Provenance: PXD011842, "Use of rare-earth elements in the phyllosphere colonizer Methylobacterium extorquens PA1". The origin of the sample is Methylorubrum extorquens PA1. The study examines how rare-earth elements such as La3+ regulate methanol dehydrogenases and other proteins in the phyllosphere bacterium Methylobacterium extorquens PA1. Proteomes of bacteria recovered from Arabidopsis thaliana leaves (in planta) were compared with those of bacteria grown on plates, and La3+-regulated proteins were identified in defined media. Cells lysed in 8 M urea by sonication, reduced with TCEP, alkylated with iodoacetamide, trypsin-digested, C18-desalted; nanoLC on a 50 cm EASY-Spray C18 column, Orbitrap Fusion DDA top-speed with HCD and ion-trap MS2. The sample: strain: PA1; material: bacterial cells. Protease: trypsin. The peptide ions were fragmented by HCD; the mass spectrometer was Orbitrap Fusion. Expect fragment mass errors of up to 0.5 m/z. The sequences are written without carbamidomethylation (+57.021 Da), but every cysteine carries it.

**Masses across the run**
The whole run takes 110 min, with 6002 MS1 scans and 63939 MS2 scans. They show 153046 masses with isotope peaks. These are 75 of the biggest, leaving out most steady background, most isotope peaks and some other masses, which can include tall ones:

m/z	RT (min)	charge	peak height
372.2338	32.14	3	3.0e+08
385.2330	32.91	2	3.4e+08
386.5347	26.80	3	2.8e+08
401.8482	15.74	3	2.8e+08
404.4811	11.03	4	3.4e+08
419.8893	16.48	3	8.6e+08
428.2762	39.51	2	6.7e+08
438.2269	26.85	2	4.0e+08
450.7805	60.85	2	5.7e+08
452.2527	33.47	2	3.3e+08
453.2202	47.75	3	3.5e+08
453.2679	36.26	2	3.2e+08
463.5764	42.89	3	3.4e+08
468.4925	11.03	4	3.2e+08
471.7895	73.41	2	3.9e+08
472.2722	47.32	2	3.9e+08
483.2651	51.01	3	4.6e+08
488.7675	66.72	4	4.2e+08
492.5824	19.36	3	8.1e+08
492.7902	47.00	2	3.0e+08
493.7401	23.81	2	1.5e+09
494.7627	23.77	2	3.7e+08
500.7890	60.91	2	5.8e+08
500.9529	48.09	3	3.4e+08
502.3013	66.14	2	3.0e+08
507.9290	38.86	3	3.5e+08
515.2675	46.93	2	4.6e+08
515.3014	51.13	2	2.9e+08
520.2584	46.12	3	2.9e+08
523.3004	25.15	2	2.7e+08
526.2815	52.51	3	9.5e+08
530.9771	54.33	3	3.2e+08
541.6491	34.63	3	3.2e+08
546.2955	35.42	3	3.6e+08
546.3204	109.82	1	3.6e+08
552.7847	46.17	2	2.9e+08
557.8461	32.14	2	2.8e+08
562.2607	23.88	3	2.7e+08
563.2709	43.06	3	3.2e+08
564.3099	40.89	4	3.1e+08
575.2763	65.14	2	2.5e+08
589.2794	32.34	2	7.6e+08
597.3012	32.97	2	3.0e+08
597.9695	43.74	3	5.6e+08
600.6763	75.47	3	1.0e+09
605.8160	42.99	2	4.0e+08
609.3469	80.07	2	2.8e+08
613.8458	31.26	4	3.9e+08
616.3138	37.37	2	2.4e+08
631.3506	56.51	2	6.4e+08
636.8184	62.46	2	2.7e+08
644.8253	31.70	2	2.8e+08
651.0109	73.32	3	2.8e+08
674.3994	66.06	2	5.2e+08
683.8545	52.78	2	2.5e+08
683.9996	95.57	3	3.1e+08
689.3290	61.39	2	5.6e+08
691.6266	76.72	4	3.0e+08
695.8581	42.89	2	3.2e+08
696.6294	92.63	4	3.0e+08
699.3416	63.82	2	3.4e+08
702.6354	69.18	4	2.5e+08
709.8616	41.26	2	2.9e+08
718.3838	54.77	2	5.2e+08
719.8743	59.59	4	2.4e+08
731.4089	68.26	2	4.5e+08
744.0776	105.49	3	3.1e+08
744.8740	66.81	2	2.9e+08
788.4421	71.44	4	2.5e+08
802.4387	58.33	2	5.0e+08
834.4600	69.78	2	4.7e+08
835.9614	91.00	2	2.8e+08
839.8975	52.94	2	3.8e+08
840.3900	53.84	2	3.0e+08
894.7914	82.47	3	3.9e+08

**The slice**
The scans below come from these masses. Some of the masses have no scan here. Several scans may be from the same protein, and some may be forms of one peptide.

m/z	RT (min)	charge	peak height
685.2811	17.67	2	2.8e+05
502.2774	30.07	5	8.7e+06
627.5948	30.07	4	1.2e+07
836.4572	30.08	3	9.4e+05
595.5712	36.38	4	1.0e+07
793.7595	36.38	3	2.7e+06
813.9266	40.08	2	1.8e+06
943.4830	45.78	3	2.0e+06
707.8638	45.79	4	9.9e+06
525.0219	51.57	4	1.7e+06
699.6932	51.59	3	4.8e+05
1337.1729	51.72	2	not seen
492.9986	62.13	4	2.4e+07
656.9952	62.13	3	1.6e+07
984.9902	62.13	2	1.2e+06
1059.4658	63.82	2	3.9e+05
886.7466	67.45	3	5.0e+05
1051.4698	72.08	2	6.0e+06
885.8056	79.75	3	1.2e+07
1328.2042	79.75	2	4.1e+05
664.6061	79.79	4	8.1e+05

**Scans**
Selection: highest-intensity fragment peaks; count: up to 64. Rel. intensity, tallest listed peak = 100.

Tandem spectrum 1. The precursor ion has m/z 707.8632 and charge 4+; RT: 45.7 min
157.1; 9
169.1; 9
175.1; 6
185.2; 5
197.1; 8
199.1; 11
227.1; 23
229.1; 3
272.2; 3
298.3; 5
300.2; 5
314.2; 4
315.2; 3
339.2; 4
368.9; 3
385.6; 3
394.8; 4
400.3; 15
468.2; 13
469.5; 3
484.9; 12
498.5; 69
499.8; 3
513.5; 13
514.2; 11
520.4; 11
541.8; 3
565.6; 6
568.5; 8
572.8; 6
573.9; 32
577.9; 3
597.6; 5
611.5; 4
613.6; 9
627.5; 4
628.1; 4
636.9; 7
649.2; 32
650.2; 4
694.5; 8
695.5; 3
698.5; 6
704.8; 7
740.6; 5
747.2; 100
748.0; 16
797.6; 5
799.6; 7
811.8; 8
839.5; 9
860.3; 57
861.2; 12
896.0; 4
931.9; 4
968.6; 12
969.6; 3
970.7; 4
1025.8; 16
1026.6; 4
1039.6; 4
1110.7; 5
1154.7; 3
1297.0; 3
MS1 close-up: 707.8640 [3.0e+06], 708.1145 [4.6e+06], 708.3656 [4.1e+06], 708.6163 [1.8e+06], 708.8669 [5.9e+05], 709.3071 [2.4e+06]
Labelled peaks:
ion	m/z
a2 or y1-H2O	157.1
y1	175.1
b2	185.2
b3	314.2
y7^2+	400.3
b9^2+	484.9
y14^3+	498.5
y9^2+	513.5
b10^2+	520.4
y16^3+	573.9
y10^2+	577.9
b6	611.5
y11^2+ or y5-H2O	613.6
y12^2+	649.2
y13^2+	698.5
b7	740.6
y14^2+	747.2
y7	799.6
y15^2+	811.8
b8	839.5
y16^2+	860.3
b9	968.6
b9 iso1	969.6
y9	1025.8
y9 iso1	1026.6
b10	1039.6
b11	1110.7
y10	1154.7
y12	1297.0
Match: IAEPEAEVEAAPEPVAAEPEPAAEKKR
Match probability: 0.99
From: MucR family transcriptional regulator (BK022_13620, A0A1S1P548, Methylorubrum extorquens)

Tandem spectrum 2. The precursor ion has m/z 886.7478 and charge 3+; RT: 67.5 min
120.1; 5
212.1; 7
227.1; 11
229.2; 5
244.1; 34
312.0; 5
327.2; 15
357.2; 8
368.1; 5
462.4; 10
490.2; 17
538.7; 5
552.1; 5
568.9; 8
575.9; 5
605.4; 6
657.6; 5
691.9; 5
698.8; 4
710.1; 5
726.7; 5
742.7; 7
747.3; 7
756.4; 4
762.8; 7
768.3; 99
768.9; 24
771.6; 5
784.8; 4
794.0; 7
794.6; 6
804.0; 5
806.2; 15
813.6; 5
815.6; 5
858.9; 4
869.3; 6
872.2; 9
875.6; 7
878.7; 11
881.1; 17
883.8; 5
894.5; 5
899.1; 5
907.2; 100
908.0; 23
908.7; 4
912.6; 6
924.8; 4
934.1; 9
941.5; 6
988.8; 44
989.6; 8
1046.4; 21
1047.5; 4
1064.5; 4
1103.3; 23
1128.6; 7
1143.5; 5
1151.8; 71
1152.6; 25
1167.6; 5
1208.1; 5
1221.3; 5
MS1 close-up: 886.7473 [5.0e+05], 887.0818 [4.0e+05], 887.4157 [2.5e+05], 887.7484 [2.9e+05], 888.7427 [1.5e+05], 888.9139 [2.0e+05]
Labelled peaks:
ion	m/z
y2-NH3	229.2
b2	244.1
b3	357.2
y12^2+	698.8
y20^3+	768.3
prec-H2O^3+	881.1
y16^2+	907.2
y17^2+	988.8
y18^2+ or a9	1046.4
y19^2+	1103.3
y20^2+	1151.8
y21^2+	1208.1
Match: WGLPNDYPMTSASYSEQRSELAR
Match probability: 0.90
From: MucR family transcriptional regulator (BK022_13620, A0A1S1P548, Methylorubrum extorquens)

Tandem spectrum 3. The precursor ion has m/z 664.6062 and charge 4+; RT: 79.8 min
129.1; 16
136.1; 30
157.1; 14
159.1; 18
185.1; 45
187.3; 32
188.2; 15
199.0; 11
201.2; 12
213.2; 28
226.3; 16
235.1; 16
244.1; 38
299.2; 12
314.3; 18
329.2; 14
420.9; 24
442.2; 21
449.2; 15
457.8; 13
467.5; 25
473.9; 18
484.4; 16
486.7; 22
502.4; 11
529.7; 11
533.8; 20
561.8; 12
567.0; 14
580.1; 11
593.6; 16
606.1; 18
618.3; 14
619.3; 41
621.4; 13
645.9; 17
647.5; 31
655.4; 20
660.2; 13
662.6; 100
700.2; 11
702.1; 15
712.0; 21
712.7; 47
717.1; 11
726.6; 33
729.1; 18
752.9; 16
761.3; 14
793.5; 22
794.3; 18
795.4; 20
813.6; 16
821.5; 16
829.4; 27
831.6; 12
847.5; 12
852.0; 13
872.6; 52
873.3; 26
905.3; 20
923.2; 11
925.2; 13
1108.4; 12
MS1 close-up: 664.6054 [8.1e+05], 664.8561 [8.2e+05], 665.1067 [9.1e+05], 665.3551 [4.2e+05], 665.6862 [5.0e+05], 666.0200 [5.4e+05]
Labelled peaks:
ion	m/z
y1-H2O	129.1
imm Y	136.1
a2	185.1
b2	213.2
y2-H2O	226.3
y2	244.1
b3	314.3
y12^3+	442.2
y11^2+	619.3
prec-H2O^4+	660.2
y12^2+	662.6
y13^2+	712.0
y14^2+	793.5
b8	813.6
y15^2+	829.4
y16^2+	872.6
Match: LVTLTADVVSAYVSNNHVQSAELPK
Match probability: 0.99
From: MucR family transcriptional regulator (BK022_13620, A0A1S1P548, Methylorubrum extorquens)

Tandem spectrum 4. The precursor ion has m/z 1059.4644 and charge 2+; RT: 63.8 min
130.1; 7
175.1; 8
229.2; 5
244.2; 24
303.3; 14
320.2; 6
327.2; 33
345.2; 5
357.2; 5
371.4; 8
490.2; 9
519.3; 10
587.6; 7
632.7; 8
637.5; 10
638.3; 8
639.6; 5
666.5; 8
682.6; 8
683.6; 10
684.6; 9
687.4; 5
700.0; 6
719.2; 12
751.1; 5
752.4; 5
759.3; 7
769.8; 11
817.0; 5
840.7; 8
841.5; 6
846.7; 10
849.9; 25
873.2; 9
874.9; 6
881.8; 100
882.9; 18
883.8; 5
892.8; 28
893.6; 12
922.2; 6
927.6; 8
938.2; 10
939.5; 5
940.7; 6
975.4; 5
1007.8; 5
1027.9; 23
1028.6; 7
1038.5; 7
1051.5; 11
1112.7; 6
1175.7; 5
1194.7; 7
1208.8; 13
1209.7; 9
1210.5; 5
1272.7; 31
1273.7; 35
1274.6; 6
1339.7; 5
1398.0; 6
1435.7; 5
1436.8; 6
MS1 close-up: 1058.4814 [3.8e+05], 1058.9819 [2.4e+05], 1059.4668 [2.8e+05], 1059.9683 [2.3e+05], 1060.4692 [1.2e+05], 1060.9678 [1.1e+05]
Against scan 2, this peptide measures about 540.31 Da lighter. Recurring here: that scan's b2 and b3. Shifted by that mass, divided by the ion's charge: that scan's y20^2+ to 881.8 (y15^2+ here), y21^2+ to 938.2 (y16^2+ here).
Labelled peaks:
ion	m/z
y1	175.1
b2	244.2
y2	303.3
b3	357.2
y4	519.3
b6-NH3	666.5
y5	682.6
b6	683.6
y6	769.8
y7	840.7
b7	846.7
y15^2+	881.8
y8	927.6
y16^2+	938.2
y9	1028.6
y10	1175.7
y11	1272.7
y12	1435.7
b13	1436.8
Match: WGLPNDYPM[Oxidation]TSASYSEQR
Match probability: 0.99
From: MucR family transcriptional regulator (BK022_13620, A0A1S1P548, Methylorubrum extorquens)

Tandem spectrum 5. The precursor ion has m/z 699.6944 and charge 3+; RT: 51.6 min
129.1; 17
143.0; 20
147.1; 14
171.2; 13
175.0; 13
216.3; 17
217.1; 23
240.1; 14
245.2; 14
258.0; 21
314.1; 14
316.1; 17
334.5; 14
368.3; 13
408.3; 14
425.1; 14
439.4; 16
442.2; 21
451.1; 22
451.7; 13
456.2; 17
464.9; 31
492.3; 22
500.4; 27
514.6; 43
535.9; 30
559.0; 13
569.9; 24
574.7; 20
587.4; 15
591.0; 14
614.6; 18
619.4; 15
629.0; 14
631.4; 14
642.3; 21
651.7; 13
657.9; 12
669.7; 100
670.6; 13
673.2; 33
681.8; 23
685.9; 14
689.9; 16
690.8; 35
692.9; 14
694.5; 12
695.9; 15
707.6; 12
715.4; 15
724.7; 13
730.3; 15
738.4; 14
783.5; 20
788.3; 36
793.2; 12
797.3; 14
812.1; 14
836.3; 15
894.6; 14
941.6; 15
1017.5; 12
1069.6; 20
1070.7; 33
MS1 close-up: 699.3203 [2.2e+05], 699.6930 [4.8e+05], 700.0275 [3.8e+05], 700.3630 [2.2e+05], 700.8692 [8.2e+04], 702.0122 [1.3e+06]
Labelled peaks:
ion	m/z
y1-H2O	129.1
y1	147.1
b2	216.3
b7^2+	408.3
b8^2+	464.9
y8^2+	492.3
b9^2+	514.6
y9^2+	535.9
b11^2+	631.4
y11^2+	642.3
b12^2+	695.9
y12^2+	715.4
b7-H2O	797.3
y7	836.3
b16^2+	894.6
y16^2+	941.6
y9	1070.7
Match: KSISHDFLVSFEDGKPYK
Match probability: 0.99
From: MucR family transcriptional regulator (BK022_13620, A0A1S1P548, Methylorubrum extorquens)

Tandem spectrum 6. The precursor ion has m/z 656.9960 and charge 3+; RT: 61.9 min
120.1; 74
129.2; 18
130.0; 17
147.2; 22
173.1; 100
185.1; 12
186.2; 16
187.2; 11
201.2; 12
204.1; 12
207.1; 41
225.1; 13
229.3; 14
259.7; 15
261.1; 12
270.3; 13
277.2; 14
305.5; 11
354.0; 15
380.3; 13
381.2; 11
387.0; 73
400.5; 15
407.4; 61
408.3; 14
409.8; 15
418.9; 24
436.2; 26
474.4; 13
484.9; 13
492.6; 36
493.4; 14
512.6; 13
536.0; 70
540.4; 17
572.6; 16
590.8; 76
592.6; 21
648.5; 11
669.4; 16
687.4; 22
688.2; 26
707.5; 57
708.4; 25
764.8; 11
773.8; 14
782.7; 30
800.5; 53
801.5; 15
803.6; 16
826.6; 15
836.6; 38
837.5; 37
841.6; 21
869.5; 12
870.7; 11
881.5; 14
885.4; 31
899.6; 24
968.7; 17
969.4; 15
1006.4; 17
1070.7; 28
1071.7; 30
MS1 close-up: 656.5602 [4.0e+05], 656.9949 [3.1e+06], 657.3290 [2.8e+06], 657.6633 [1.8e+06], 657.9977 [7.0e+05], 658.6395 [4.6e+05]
Relative to scan 5, the neutral mass is about 128.10 Da lighter. The peaks in common include scan 5's y1, y7, y8^2+, y9 and y9^2+.
Labelled peaks:
ion	m/z
imm F	120.1
y1-H2O	129.2
y1	147.2
a2	173.1
b2	201.2
b3-H2O	270.3
y3	407.4
y3 iso1	408.3
y7^2+	418.9
b9-H2O^2+	484.9
y8^2+	492.6
y9^2+	536.0
b5	540.4
y5	592.6
b6	687.4
y6	707.5
y6 iso1	708.4
b7	800.5
b7 iso1	801.5
y7	836.6
y14^2+	841.6
y15^2+	885.4
b8	899.6
y9	1070.7
Match: SISHDFLVSFEDGKPYK
Match probability: 0.99
From: MucR family transcriptional regulator (BK022_13620, A0A1S1P548, Methylorubrum extorquens)

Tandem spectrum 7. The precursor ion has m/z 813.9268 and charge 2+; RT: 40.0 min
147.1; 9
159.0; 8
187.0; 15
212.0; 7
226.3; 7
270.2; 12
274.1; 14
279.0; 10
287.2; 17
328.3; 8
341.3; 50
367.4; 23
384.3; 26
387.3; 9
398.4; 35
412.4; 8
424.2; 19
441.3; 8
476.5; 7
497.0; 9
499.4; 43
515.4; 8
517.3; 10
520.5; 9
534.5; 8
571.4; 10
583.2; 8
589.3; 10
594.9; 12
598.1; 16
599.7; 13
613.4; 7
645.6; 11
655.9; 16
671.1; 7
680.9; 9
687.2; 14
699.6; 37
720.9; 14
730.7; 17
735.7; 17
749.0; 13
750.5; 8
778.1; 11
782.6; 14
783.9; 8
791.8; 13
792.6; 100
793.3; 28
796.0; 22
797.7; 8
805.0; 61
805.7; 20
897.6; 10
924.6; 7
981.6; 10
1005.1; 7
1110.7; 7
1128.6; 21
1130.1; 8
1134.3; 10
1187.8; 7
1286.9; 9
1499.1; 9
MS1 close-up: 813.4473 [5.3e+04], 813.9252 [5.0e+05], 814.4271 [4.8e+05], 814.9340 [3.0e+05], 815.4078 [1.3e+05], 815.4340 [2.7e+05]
Labelled peaks: -
Match: none found

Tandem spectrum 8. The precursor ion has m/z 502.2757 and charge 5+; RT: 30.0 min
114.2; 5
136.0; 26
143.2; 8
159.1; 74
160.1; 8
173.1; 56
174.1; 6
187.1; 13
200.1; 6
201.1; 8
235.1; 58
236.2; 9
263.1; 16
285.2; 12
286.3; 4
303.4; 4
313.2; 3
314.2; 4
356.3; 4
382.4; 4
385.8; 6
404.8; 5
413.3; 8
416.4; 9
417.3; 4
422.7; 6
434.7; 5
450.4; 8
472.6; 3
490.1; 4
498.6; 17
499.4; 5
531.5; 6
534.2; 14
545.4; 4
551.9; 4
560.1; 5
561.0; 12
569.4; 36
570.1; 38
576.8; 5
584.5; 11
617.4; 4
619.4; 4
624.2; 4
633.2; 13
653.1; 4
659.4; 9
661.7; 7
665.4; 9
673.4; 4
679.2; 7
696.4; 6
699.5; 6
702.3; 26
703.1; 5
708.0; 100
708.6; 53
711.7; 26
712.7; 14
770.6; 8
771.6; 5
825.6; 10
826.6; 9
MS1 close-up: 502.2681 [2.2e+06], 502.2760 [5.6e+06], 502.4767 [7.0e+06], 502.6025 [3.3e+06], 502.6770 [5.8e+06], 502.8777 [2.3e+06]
Labelled peaks:
ion	m/z
a2	159.1
b2	187.1
y2-H2O	285.2
y2	303.4
y3	416.4
b6	531.5
y4	545.4
y10^2+	584.5
y11^2+	633.2
a7	659.4
y5	673.4
y20^3+	708.0
y6	770.6
y6 iso1	771.6
Match: SVSLSGRPTAETGPPKATPQEIRK
Match probability: 0.98
From: MucR family transcriptional regulator (BK022_13620, A0A1S1P548, Methylorubrum extorquens)

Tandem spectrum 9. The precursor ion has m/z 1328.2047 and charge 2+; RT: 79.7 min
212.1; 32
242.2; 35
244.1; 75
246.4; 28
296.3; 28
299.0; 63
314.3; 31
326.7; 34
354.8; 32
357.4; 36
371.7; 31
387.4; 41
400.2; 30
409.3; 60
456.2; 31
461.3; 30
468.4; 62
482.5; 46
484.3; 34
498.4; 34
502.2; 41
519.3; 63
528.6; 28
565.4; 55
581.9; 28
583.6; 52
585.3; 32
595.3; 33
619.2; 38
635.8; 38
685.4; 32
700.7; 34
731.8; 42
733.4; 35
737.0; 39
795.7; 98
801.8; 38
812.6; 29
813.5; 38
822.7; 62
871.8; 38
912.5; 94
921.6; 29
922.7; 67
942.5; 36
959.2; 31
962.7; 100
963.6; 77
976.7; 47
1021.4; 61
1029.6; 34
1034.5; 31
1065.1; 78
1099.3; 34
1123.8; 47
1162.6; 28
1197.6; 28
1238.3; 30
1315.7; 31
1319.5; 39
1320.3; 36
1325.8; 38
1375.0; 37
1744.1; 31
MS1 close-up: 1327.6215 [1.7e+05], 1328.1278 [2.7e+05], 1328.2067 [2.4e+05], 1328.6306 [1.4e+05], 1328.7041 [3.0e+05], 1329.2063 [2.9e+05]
Same neutral mass as scan 3, at another charge and at about the same time. Shared peaks include scan 3's b3, b8 and y2.
Labelled peaks:
ion	m/z
y2	244.1
b3-H2O	296.3
b3	314.3
y3	357.4
b4-H2O	409.3
b5	528.6
b8	813.5
b9	912.5
y22-H2O^2+	1162.6
b23-H2O^2+	1197.6
prec-H2O^2+	1319.5
y16	1744.1
Match: LVTLTADVVSAYVSNNHVQSAELPK
Match probability: 0.90
From: MucR family transcriptional regulator (BK022_13620, A0A1S1P548, Methylorubrum extorquens)

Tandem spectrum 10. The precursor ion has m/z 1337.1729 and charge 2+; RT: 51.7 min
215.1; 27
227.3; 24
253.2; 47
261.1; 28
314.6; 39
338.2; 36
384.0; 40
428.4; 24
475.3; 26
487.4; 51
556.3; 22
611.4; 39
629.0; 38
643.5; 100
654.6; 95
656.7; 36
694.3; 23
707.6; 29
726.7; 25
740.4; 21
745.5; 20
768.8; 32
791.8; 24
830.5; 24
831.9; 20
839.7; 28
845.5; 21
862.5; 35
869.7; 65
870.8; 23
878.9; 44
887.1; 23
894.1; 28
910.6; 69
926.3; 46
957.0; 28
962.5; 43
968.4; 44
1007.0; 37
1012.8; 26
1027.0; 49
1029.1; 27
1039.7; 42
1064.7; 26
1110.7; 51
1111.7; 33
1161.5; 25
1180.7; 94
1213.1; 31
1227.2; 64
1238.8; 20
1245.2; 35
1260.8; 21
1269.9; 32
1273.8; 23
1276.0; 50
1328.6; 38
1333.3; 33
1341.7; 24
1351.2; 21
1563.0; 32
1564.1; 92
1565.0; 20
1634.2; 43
Labelled peaks:
ion	m/z
b3	314.6
y4	475.3
b6	611.4
y6	643.5
b7	740.4
b8	839.7
y8	869.7
y8 iso1	870.8
b9	968.4
b10	1039.7
b11	1110.7
b11 iso1	1111.7
prec-NH3^2+	1328.6
y15	1563.0
y16	1634.2
Match: IAEPEAEVEAAPEPVAAEPEPAAEKK at M+1
Match probability: 0.90
From: MucR family transcriptional regulator (BK022_13620, A0A1S1P548, Methylorubrum extorquens)

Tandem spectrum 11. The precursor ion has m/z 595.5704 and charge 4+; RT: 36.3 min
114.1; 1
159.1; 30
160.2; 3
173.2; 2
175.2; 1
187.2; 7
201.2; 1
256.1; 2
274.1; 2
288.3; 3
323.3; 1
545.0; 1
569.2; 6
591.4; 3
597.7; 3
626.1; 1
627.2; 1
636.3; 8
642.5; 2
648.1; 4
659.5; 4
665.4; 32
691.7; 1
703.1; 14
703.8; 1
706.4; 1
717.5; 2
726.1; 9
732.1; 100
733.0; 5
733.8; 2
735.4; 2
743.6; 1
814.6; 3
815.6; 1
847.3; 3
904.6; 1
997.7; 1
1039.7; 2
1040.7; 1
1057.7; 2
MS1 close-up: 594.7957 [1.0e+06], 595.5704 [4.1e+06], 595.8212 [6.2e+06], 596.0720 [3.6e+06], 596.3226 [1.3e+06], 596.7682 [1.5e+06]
Compared with scan 8, this peptide measures about 128.09 Da lighter. Recurring here: that scan's b2. Moved by the same mass, divided by the ion's charge: that scan's y3 to 288.3 (y2 here), y11^2+ to 569.2 (y10^2+ here), y20^3+ to 665.4 (y19^3+ here).
Labelled peaks:
ion	m/z
a2	159.1
b2	187.2
b3-H2O	256.1
y2	288.3
y10^2+	569.2
prec-H2O^4+	591.4
y11^2+	597.7
y18^3+	636.3
y12^2+	648.1
y19^3+	665.4
y20^3+	703.1
y21-H2O^3+	726.1
y21^3+	732.1
y7	814.6
y7 iso1	815.6
y16^2+	847.3
y9	1039.7
y9 iso1	1040.7
Match: SVSLSGRPTAETGPPKATPQEIR
Match probability: 0.99
From: MucR family transcriptional regulator (BK022_13620, A0A1S1P548, Methylorubrum extorquens)

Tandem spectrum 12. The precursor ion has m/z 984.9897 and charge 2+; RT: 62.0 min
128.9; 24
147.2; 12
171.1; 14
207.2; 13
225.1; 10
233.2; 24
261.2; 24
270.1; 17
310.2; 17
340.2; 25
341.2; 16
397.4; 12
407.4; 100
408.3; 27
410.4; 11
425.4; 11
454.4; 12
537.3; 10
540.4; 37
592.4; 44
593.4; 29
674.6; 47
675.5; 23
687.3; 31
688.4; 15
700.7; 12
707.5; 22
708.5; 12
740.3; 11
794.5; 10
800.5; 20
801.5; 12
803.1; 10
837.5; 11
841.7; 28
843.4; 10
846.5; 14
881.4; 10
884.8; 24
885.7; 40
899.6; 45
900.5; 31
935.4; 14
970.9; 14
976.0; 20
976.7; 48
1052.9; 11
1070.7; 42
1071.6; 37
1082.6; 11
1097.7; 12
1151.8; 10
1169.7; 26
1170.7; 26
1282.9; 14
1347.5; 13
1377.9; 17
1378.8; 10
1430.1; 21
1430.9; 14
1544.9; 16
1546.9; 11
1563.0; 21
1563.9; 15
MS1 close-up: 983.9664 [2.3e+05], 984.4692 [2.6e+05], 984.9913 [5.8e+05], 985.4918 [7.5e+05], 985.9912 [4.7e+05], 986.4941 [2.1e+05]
The same neutral mass as scan 6, in a different charge state and at about the same time. Recurring here: scan 6's b7, b8, y1, y3, y5, y6, y9 and y14^2+.
Labelled peaks:
ion	m/z
y1	147.2
y2	310.2
a4	397.4
y3	407.4
y3 iso1	408.3
b4	425.4
b5	540.4
y5	592.4
b6	687.3
b6 iso1	688.4
y6	707.5
y6 iso1	708.5
b7	800.5
b7 iso1	801.5
y14^2+	841.7
b8	899.6
b8 iso1	900.5
prec-H2O^2+	976.0
y9	1070.7
y10	1169.7
y11	1282.9
b12	1377.9
b12 iso1	1378.8
y13	1544.9
b14	1563.0
b14 iso1	1563.9
Match: SISHDFLVSFEDGKPYK
Match probability: 0.99
From: MucR family transcriptional regulator (BK022_13620, A0A1S1P548, Methylorubrum extorquens)

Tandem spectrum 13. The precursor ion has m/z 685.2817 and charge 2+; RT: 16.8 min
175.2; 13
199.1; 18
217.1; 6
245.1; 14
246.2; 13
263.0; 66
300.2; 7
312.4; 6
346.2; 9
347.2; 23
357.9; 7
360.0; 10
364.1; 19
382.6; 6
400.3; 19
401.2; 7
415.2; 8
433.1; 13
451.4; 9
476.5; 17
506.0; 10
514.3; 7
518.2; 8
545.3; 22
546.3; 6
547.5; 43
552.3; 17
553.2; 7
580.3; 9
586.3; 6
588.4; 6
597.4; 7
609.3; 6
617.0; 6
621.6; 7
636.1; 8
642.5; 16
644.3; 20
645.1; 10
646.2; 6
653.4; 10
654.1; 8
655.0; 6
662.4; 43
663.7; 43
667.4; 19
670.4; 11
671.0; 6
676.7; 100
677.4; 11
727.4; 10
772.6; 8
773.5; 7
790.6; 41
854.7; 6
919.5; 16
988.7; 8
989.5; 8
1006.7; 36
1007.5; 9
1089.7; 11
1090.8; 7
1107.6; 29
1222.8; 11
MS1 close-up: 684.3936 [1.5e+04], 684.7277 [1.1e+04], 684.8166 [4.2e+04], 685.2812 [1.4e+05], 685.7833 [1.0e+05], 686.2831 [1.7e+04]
Labelled peaks:
ion	m/z
y1	175.2
b2-H2O	245.1
b2	263.0
b3-H2O	346.2
y3	347.2
b3	364.1
b4-H2O	433.1
b4 or y8-H2O^2+	451.4
y4	476.5
y5	547.5
a5	552.3
b5	580.3
y6-H2O	644.3
y6	662.4
prec-H2O^2+	676.7
y7	790.6
y8	919.5
y9-H2O	988.7
y9	1006.7
y9 iso1	1007.5
y10	1107.6
y11	1222.8
Match: M[Oxidation]DTSEQDAETAR
Match probability: 0.99
From: MucR family transcriptional regulator (BK022_13620, A0A1S1P548, Methylorubrum extorquens)

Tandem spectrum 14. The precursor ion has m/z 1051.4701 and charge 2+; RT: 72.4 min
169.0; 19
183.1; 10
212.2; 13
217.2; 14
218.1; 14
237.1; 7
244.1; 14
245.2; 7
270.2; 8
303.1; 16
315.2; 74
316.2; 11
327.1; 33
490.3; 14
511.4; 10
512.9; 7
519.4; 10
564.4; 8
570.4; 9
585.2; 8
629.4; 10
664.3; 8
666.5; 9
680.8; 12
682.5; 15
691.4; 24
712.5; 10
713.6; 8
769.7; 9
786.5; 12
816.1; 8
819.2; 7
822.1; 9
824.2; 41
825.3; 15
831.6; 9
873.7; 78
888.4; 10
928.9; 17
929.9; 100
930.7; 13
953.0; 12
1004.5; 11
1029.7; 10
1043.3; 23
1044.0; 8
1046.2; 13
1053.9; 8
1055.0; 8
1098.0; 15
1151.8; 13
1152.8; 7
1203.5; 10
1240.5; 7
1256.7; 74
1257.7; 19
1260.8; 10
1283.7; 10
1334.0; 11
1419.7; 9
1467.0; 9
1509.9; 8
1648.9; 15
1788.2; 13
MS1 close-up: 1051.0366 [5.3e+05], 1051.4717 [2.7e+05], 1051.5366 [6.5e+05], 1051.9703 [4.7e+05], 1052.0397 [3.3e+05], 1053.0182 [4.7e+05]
Compared with scan 4, this peptide measures about 15.99 Da lighter. Recurring here: scan 4's b2, y2, y4 and y5. Moved by the same mass, divided by the ion's charge: that scan's y11 to 1256.7, y12 to 1419.7, y15^2+ to 873.7, y16^2+ to 929.9.
Labelled peaks:
ion	m/z
b2	244.1
y2	303.1
y4	519.4
y5-H2O	664.3
b6-NH3	666.5
y5	682.5
y14-H2O^2+	816.1
y15^2+	873.7
y16^2+	929.9
y11	1256.7
y11 iso1	1257.7
y12	1419.7
y14	1648.9
Match: WGLPNDYPMTSASYSEQR
Match probability: 0.99
From: MucR family transcriptional regulator (BK022_13620, A0A1S1P548, Methylorubrum extorquens)

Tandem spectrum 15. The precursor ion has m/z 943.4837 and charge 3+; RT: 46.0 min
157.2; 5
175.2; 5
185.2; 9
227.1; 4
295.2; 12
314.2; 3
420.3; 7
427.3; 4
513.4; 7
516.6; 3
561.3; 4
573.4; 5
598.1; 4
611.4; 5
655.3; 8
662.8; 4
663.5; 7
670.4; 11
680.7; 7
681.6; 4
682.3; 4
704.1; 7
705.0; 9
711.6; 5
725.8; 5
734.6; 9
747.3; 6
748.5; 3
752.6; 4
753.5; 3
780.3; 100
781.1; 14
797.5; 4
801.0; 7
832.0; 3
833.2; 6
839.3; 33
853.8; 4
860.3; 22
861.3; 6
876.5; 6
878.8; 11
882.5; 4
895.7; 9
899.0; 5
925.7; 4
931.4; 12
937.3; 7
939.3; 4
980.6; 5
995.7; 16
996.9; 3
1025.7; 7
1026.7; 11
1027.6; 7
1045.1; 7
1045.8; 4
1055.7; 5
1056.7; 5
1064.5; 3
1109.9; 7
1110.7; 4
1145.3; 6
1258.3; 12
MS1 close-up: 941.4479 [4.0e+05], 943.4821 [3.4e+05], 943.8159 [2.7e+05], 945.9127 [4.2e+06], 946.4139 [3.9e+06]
The same neutral mass as scan 1, at another charge and at about the same time. The peaks in common include that scan's b2, b3, b6, y1, y9, y9^2+ and y16^2+.
Labelled peaks:
ion	m/z
y1	175.2
b2	185.2
b3	314.2
y9^2+	513.4
b6	611.4
y24^3+ or b8	839.3
y16^2+	860.3
y17^2+	895.7
y18^2+	931.4
y19^2+	995.7
y9	1025.7
y20^2+	1045.1
y21^2+	1109.9
y22^2+	1145.3
y24^2+	1258.3
Match: IAEPEAEVEAAPEPVAAEPEPAAEKKR
Match probability: 0.90
From: MucR family transcriptional regulator (BK022_13620, A0A1S1P548, Methylorubrum extorquens)

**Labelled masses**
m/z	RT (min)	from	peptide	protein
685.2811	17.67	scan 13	M[Oxidation]DTSEQDAETAR	MucR family transcriptional regulator (A0A1S1P548)
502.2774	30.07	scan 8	SVSLSGRPTAETGPPKATPQEIRK	MucR family transcriptional regulator (A0A1S1P548)
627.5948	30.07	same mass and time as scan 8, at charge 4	SVSLSGRPTAETGPPKATPQEIRK	MucR family transcriptional regulator (A0A1S1P548)
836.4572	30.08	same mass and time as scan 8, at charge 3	SVSLSGRPTAETGPPKATPQEIRK	MucR family transcriptional regulator (A0A1S1P548)
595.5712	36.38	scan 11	SVSLSGRPTAETGPPKATPQEIR	MucR family transcriptional regulator (A0A1S1P548)
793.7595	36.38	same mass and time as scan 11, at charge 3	SVSLSGRPTAETGPPKATPQEIR	MucR family transcriptional regulator (A0A1S1P548)
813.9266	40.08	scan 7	no label	-
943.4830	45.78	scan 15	IAEPEAEVEAAPEPVAAEPEPAAEKKR	MucR family transcriptional regulator (A0A1S1P548)
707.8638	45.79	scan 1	IAEPEAEVEAAPEPVAAEPEPAAEKKR	MucR family transcriptional regulator (A0A1S1P548)
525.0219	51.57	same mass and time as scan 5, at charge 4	KSISHDFLVSFEDGKPYK	MucR family transcriptional regulator (A0A1S1P548)
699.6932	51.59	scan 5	KSISHDFLVSFEDGKPYK	MucR family transcriptional regulator (A0A1S1P548)
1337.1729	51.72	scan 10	IAEPEAEVEAAPEPVAAEPEPAAEKK at M+1	MucR family transcriptional regulator (A0A1S1P548)
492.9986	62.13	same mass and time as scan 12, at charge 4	SISHDFLVSFEDGKPYK	MucR family transcriptional regulator (A0A1S1P548)
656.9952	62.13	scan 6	SISHDFLVSFEDGKPYK	MucR family transcriptional regulator (A0A1S1P548)
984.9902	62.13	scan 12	SISHDFLVSFEDGKPYK	MucR family transcriptional regulator (A0A1S1P548)
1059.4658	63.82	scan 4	WGLPNDYPM[Oxidation]TSASYSEQR	MucR family transcriptional regulator (A0A1S1P548)
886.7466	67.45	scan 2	WGLPNDYPMTSASYSEQRSELAR	MucR family transcriptional regulator (A0A1S1P548)
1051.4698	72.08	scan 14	WGLPNDYPMTSASYSEQR	MucR family transcriptional regulator (A0A1S1P548)
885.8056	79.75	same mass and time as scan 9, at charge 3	LVTLTADVVSAYVSNNHVQSAELPK	MucR family transcriptional regulator (A0A1S1P548)
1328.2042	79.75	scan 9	LVTLTADVVSAYVSNNHVQSAELPK	MucR family transcriptional regulator (A0A1S1P548)
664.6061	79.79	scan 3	LVTLTADVVSAYVSNNHVQSAELPK	MucR family transcriptional regulator (A0A1S1P548)

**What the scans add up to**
- Scans 1, 2, 3, 4, 5, 6, 8, 9, 10, 11, 12, 13, 14 and 15: 10 peptides of MucR family transcriptional regulator (BK022_13620, A0A1S1P548, Methylorubrum extorquens). These scans cover residues 1-37, 48-88, 108-130 and 141-167 of its 176 residues.